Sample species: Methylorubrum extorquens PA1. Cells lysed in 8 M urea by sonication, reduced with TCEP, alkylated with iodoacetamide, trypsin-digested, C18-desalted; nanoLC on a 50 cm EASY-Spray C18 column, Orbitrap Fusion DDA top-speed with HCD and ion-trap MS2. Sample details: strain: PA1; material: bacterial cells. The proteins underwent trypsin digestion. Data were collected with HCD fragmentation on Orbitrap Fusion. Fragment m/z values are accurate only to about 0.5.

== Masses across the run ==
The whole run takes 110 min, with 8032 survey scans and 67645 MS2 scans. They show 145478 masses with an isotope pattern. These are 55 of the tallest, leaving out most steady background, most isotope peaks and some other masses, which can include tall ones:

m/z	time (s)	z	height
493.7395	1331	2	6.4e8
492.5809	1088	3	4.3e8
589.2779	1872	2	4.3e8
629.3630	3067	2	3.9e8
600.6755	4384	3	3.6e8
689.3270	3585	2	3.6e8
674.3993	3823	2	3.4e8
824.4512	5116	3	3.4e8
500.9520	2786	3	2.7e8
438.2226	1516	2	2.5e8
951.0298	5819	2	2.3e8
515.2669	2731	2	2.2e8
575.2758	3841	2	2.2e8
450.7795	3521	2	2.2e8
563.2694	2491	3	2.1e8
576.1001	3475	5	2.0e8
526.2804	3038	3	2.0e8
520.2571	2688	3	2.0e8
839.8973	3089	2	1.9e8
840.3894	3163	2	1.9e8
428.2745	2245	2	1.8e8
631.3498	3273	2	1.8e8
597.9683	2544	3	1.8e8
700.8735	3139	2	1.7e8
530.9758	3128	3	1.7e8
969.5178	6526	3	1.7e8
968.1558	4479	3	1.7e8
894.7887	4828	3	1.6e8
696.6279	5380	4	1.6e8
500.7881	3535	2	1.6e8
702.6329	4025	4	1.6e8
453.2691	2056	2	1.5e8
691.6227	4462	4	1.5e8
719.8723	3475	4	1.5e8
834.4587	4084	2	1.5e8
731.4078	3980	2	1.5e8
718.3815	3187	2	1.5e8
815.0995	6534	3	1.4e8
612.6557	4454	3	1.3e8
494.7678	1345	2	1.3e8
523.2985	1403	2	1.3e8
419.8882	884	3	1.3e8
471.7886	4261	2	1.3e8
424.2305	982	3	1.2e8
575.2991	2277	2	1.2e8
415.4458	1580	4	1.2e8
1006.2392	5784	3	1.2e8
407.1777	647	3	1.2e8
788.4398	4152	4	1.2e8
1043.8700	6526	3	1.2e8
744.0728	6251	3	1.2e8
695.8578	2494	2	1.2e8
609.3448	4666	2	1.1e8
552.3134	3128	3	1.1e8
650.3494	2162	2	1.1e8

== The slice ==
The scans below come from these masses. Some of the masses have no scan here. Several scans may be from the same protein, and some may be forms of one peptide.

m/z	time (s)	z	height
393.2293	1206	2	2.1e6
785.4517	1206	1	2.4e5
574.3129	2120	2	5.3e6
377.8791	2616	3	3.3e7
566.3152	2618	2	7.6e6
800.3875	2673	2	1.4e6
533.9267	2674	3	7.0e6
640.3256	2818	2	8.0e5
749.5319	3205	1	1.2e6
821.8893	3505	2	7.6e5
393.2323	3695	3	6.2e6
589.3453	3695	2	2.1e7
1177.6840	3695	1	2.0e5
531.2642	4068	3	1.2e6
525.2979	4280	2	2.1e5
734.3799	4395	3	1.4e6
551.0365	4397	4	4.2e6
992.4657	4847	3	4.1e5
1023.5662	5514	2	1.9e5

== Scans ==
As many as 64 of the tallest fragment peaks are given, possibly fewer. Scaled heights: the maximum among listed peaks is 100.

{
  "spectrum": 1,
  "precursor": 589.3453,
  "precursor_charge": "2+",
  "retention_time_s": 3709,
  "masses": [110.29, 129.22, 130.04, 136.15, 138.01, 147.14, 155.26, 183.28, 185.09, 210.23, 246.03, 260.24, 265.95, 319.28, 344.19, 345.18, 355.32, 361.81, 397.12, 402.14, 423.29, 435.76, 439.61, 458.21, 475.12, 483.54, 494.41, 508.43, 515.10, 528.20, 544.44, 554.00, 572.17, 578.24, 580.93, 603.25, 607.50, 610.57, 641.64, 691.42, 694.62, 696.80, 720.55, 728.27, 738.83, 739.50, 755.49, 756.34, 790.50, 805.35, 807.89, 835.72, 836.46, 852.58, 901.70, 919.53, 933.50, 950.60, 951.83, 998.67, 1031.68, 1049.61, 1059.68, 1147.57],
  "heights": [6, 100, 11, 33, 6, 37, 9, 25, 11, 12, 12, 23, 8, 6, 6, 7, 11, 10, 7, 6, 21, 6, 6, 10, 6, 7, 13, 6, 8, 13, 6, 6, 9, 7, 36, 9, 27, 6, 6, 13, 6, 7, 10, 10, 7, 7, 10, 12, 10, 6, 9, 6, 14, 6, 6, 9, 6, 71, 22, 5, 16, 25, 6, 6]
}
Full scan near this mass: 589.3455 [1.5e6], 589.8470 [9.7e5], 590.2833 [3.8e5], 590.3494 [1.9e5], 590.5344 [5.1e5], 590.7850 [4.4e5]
Interpretation: KVDDIIAYLK - confident
From: C-type cytochrome (cycA, A0A1S1P5L5, Methylorubrum extorquens)
Interpreted peaks:
mz,ion
147.14,y1
260.24,y2
423.29,y3
494.41,y4
607.50,y5
720.55,y6
950.60,y8
1049.61,y9
458.21,b4
755.49,b7
1031.68,b9
129.22,y1-H2O
933.50,y8-NH3
210.23,b2-H2O
136.15,imm. Y

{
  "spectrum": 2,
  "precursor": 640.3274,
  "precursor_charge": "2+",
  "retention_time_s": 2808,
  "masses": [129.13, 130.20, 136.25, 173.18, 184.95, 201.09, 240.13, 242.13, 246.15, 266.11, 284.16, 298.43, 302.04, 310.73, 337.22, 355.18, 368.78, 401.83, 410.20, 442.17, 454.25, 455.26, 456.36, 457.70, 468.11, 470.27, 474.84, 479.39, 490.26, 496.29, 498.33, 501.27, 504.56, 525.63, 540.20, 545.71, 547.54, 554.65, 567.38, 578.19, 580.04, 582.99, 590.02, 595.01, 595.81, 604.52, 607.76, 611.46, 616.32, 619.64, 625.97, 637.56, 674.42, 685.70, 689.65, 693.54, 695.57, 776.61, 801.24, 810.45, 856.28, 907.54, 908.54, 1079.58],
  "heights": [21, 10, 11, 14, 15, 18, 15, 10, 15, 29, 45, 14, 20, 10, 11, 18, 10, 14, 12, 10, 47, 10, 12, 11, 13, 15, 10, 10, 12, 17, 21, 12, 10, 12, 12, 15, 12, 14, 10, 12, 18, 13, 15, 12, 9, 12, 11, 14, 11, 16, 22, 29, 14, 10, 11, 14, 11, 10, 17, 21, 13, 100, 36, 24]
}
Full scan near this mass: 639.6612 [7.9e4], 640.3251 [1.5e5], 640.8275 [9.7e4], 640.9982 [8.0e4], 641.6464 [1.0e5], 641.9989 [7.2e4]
Interpretation: VTTAPGWASAYR - tentative
From: 3-methylmercaptopropionyl-CoA dehydrogenase (KEC54_23040, A0AAX3WFE2, Methylorubrum extorquens), if the peptide is right
Interpreted peaks:
mz,ion
496.29,y4
567.38,y5
810.45,y7
907.54,y8
454.25,y8++
1079.58,y10
201.09,b2
470.27,b5
284.16,b3-H2O
355.18,b4-H2O
173.18,a2
136.25,imm. Y
908.54,y8 isotope

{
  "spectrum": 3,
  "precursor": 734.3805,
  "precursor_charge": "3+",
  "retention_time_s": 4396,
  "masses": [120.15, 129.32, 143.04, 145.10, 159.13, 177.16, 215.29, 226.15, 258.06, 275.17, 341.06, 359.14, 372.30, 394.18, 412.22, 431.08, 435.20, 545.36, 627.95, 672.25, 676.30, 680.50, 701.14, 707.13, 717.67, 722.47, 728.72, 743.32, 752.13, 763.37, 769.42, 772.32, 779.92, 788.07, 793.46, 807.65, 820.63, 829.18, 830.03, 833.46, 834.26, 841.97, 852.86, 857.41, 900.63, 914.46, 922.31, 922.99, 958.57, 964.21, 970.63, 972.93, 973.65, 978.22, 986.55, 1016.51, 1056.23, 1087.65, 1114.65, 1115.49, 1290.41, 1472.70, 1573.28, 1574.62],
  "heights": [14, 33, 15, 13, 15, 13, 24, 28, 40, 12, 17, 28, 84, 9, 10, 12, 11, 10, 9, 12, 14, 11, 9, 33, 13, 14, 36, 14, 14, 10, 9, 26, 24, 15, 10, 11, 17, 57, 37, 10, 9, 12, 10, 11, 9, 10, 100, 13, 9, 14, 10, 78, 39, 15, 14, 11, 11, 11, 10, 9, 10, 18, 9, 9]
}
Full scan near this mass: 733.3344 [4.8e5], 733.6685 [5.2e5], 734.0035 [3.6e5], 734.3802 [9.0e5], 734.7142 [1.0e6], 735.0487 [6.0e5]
Interpretation: SGLTWDEANLKEWLADPKK - confident
From: C-type cytochrome (cycA, A0A1S1P5L5, Methylorubrum extorquens)
Interpreted peaks:
mz,ion
275.17,y2
372.30,y3
857.41,y7
986.55,y8
1114.65,y9
707.13,y12++
829.18,y14++
922.31,y15++
972.93,y16++
145.10,b2
258.06,b3
359.14,b4
545.36,b5
1087.65,b10
728.72,precursor-H2O+++
159.13,imm. W
1115.49,y9 isotope

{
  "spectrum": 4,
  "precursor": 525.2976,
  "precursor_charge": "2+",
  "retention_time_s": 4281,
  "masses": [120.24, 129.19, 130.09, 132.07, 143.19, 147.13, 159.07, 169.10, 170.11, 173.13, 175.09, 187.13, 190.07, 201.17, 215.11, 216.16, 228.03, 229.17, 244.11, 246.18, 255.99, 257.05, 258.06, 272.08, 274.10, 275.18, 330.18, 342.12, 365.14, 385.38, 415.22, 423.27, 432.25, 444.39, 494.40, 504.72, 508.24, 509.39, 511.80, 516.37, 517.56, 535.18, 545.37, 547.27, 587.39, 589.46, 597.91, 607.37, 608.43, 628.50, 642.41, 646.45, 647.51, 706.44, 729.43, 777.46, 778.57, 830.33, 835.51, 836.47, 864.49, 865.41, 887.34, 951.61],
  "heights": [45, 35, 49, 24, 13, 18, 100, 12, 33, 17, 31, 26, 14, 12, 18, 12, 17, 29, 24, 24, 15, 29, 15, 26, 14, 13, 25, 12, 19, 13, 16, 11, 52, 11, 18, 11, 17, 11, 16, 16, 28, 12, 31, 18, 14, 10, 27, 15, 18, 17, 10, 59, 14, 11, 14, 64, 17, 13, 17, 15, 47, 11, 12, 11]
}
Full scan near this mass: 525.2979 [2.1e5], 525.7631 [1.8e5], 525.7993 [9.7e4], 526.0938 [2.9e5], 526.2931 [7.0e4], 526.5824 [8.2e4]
Relative to scan 1, this peptide measures about 128.10 Da lighter. Shared peaks include scan 1's y1, y3, y4 and y5. Shifted by that mass: that scan's b4 to 330.18 (b3 here).
Interpretation: VDDIIAYLK - fairly confident
From: C-type cytochrome (cycA, A0A1S1P5L5, Methylorubrum extorquens)
Interpreted peaks:
mz,ion
147.13,y1
423.27,y3
494.40,y4
607.37,y5
835.51,y7
215.11,b2
330.18,b3
129.19,y1-H2O
187.13,a2
516.37,precursor-H2O++

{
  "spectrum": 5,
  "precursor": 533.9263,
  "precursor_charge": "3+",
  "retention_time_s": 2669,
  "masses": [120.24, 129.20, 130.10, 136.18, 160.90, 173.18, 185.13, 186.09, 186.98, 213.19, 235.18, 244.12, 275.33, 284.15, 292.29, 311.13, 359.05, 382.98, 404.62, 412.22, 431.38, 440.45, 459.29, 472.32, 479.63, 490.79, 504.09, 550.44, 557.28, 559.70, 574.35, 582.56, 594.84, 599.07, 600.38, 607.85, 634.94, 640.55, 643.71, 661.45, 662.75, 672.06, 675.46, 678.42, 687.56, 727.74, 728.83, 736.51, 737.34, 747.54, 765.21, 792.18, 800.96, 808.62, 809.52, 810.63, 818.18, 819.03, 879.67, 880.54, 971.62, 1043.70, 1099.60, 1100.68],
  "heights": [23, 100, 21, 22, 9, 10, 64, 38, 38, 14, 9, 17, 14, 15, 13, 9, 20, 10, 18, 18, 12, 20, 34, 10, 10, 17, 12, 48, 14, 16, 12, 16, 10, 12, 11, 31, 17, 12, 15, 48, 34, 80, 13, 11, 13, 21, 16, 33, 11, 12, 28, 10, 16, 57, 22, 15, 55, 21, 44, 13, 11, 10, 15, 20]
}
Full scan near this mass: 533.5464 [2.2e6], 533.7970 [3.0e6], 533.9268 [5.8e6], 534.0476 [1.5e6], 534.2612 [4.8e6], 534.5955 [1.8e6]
Interpretation: AGEGADGYAFSDALKK - confident
From: C-type cytochrome (cycA, A0A1S1P5L5, Methylorubrum extorquens)
Interpreted peaks:
mz,ion
275.33,y2
459.29,y4
574.35,y5
661.45,y6
808.62,y7
879.67,y8
440.45,y8++
1099.60,y10
550.44,y10++
607.85,y11++
643.71,y12++
672.06,y13++
736.51,y14++
765.21,y15++
129.20,b2
727.74,b15++ or y14-H2O++
120.24,imm. F
136.18,imm. Y
809.52,y7 isotope
880.54,y8 isotope

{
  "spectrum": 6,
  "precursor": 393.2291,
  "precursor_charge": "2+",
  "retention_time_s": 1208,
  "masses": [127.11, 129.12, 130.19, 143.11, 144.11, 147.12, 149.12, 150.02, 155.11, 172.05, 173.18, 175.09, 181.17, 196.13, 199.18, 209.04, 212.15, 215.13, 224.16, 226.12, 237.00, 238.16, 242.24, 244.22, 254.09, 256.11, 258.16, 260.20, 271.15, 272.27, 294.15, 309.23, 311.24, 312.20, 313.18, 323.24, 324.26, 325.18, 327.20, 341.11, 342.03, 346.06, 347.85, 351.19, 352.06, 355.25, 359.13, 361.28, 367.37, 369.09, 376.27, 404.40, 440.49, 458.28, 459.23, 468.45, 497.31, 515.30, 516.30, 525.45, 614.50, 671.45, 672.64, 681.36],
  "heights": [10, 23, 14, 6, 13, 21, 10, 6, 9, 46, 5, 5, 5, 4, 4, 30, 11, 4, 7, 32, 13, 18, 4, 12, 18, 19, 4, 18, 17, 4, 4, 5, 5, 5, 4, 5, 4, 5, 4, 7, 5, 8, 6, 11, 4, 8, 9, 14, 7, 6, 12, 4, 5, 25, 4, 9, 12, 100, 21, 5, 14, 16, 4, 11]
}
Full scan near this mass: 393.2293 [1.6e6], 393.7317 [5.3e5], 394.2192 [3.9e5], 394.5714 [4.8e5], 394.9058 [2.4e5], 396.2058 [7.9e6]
Interpretation: NGVGPTLK - confident
From: C-type cytochrome (cycA, A0A1S1P5L5, Methylorubrum extorquens)
Interpreted peaks:
mz,ion
147.12,y1
260.20,y2
361.28,y3
458.28,y4
515.30,y5
258.16,y5++
614.50,y6
671.45,y7
172.05,b2
271.15,b3
129.12,y1-H2O
242.24,y2-H2O
497.31,y5-H2O
155.11,b2-NH3
254.09,b3-NH3
144.11,a2
459.23,y4 isotope
516.30,y5 isotope
672.64,y7 isotope

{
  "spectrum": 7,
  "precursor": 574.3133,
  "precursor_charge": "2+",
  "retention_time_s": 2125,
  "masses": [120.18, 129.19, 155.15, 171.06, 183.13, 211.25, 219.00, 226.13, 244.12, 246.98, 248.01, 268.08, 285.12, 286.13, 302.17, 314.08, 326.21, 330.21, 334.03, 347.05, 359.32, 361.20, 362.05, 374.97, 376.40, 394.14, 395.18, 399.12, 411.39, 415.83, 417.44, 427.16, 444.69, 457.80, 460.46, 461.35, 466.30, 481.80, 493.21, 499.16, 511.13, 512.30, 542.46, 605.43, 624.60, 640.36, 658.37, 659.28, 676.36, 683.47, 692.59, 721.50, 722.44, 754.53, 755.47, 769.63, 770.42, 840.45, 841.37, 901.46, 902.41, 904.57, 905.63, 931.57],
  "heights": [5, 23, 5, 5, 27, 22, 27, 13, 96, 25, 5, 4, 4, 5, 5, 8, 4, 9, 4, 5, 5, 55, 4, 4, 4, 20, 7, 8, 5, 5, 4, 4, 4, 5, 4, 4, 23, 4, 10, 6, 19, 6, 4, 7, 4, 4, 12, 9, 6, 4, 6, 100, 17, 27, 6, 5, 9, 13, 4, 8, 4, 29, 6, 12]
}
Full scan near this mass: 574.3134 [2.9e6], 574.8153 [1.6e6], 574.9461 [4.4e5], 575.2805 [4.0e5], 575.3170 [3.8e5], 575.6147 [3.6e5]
Interpretation: M[+15.9949]VFPGIKDPK - fairly confident
From: C-type cytochrome (cycA, A0A1S1P5L5, Methylorubrum extorquens)
Interpreted peaks:
mz,ion
244.12,y2
359.32,y3
754.53,y7
901.46,y8
246.98,b2
394.14,b3
904.57,b8
129.19,y1-H2O
226.13,y2-H2O
640.36,y6-NH3
219.00,a2
395.18,b3 isotope
755.47,y7 isotope
902.41,y8 isotope
905.63,b8 isotope

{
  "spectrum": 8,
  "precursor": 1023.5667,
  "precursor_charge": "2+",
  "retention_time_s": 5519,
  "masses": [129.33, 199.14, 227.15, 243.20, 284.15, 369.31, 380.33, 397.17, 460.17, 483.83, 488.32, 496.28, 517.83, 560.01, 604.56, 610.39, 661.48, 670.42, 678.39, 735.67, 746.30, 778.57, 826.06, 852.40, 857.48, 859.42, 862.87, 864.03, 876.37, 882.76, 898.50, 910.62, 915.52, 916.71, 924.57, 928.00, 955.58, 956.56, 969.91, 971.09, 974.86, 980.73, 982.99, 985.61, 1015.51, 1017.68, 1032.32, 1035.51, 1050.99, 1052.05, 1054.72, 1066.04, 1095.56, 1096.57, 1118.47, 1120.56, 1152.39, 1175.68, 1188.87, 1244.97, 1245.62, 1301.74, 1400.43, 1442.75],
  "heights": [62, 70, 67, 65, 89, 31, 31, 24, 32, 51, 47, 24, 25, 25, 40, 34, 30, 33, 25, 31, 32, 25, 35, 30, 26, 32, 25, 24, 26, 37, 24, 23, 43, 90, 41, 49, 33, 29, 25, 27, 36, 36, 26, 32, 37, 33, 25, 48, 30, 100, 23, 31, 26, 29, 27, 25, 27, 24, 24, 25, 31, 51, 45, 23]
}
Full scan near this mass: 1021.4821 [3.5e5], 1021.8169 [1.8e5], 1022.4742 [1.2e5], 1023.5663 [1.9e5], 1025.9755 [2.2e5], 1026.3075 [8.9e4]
Interpretation: ILGIYEGTNGIQAIDLVTR - fairly confident
From: 3-methylmercaptopropionyl-CoA dehydrogenase (KEC54_23040, A0AAX3WFE2, Methylorubrum extorquens)
Interpreted peaks:
mz,ion
488.32,y4
915.52,y8
910.62,y17++
227.15,b2
284.15,b3
397.17,b4
746.30,b7
898.50,y8-NH3
199.14,a2
661.48,a6

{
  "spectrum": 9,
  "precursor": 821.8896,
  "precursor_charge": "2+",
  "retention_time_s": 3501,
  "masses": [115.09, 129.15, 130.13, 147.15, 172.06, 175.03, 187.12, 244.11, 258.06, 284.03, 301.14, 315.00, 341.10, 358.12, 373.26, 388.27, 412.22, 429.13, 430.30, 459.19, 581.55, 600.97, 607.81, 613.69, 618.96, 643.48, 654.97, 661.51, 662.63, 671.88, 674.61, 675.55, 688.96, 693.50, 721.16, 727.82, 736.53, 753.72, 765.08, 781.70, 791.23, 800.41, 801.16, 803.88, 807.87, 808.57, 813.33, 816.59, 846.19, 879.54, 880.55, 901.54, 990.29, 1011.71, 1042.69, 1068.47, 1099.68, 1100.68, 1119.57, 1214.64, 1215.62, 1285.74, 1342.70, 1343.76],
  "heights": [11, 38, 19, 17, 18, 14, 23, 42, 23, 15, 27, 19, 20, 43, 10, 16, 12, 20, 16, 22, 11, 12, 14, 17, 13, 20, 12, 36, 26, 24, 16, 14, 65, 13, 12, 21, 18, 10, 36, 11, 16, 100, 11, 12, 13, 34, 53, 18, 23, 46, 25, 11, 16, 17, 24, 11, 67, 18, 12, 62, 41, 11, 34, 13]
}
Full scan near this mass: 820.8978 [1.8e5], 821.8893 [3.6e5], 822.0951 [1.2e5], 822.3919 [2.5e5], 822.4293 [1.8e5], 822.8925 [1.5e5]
Against scan 5, this peptide measures about 43.01 Da heavier. Shared peaks include scan 5's y6, y7, y8, y10, y11++, y13++, y14++ and y15++. Shifted by that mass: scan 5's b2 to 172.06.
Interpretation: [+43.0058]-AGEGADGYAFSDALKK - fairly confident
From: C-type cytochrome (cycA, A0A1S1P5L5, Methylorubrum extorquens)
Interpreted peaks:
mz,ion
147.15,y1
388.27,y3
459.19,y4
661.51,y6
808.57,y7
879.54,y8
1042.69,y9
1099.68,y10
1214.64,y11
607.81,y11++
1285.74,y12
1342.70,y13
671.88,y13++
736.53,y14++
765.08,y15++
115.09,b1
172.06,b2
301.14,b3
358.12,b4
429.13,b5
129.15,y1-H2O
643.48,y12++ or y6-H2O
813.33,precursor-H2O++
880.55,y8 isotope
1100.68,y10 isotope
1215.62,y11 isotope
1343.76,y13 isotope

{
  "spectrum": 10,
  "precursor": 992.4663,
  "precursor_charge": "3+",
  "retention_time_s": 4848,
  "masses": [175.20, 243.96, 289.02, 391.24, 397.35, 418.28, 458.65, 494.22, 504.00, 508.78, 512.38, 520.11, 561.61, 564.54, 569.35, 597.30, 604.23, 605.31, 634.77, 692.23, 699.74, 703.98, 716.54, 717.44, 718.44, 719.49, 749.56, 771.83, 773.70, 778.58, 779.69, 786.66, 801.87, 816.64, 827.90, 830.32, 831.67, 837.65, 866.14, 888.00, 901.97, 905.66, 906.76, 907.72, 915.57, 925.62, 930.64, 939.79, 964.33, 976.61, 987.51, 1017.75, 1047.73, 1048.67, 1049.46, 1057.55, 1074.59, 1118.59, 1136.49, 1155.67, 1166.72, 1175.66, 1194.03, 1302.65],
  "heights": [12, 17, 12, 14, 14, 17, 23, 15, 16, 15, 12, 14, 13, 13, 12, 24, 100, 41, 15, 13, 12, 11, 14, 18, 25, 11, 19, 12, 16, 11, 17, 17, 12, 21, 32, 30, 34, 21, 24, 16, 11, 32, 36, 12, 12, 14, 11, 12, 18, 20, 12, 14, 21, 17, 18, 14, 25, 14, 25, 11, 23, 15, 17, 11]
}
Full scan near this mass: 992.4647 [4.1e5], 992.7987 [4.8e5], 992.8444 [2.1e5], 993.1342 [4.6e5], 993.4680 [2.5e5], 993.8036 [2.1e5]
Interpretation: LGIHASPTC[+57.0215]SMAFGDAGGATGWLIGEENR - fairly confident
From: 3-methylmercaptopropionyl-CoA dehydrogenase (KEC54_23040, A0AAX3WFE2, Methylorubrum extorquens)
Interpreted peaks:
mz,ion
175.20,y1
289.02,y2
418.28,y3
604.23,y5
717.44,y6
830.32,y7
508.78,y8++
1302.65,y12
801.87,y16++
976.61,y19++
1155.67,b11
837.65,b17++
866.14,b18++
773.70,y15++ or b15++
605.31,y5 isotope

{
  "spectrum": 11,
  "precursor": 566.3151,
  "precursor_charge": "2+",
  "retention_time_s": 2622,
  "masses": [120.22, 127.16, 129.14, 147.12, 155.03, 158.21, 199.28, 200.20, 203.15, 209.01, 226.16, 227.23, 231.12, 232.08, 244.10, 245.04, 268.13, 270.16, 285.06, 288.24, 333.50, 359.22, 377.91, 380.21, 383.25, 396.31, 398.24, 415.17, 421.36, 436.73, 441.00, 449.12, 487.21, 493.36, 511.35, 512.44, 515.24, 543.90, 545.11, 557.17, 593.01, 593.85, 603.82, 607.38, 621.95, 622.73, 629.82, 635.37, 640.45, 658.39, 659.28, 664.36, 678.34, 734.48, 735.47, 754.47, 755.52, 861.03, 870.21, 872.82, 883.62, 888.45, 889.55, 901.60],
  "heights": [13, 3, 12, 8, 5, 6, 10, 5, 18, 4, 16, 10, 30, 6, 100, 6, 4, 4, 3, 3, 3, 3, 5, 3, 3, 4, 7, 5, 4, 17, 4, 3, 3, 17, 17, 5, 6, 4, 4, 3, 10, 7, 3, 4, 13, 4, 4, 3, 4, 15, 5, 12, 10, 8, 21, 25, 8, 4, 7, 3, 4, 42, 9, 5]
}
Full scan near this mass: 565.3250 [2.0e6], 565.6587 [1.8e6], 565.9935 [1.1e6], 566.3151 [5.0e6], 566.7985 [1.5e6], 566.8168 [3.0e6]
Relative to scan 7, this peptide measures about 16.00 Da lighter. Recurring here: that scan's y2, y3, y7 and y8. Moved by the same mass: scan 7's b2 to 231.12, b8 to 888.45.
Interpretation: MVFPGIKDPK - confident
From: C-type cytochrome (cycA, A0A1S1P5L5, Methylorubrum extorquens)
Interpreted peaks:
mz,ion
147.12,y1
244.10,y2
359.22,y3
487.21,y4
754.47,y7
901.60,y8
231.12,b2
888.45,b8
493.36,b9++
129.14,y1-H2O
226.16,y2-H2O
640.45,y6-NH3
203.15,a2
120.22,imm. F
889.55,b8 isotope

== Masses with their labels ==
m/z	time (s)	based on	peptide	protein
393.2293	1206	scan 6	NGVGPTLK	cycA
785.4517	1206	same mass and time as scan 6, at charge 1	NGVGPTLK	cycA
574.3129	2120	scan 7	M[+15.9949]VFPGIKDPK	cycA
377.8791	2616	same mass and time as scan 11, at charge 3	MVFPGIKDPK	cycA
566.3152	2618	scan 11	MVFPGIKDPK	cycA
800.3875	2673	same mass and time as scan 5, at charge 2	AGEGADGYAFSDALKK	cycA
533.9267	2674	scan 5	AGEGADGYAFSDALKK	cycA
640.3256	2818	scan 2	VTTAPGWASAYR (uncertain)	3-methylmercaptopropionyl-CoA dehydrogenase (A0AAX3WFE2), if the peptide is right
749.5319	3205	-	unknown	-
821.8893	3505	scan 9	[+43.0058]-AGEGADGYAFSDALKK	cycA
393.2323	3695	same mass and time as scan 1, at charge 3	KVDDIIAYLK	cycA
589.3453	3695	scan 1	KVDDIIAYLK	cycA
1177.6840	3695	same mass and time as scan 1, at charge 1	KVDDIIAYLK	cycA
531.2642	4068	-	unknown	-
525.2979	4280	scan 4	VDDIIAYLK	cycA
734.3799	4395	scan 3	SGLTWDEANLKEWLADPKK	cycA
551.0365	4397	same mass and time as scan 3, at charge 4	SGLTWDEANLKEWLADPKK	cycA
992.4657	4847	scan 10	LGIHASPTC[+57.0215]SMAFGDAGGATGWLIGEENR	3-methylmercaptopropionyl-CoA dehydrogenase (A0AAX3WFE2)
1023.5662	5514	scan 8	ILGIYEGTNGIQAIDLVTR	3-methylmercaptopropionyl-CoA dehydrogenase (A0AAX3WFE2)

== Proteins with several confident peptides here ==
- Scans 1, 3, 4, 5, 6, 7, 9 and 11: 6 peptides of C-type cytochrome (cycA, A0A1S1P5L5, Methylorubrum extorquens). These scans cover residues 43-50, 57-91 and 98-117 of its 120 residues.
- Scans 8 and 10: 2 peptides of 3-methylmercaptopropionyl-CoA dehydrogenase (KEC54_23040, A0AAX3WFE2, Methylorubrum extorquens). These scans cover residues 250-278 and 423-441 of its 587 residues. Scan 2 may belong here too.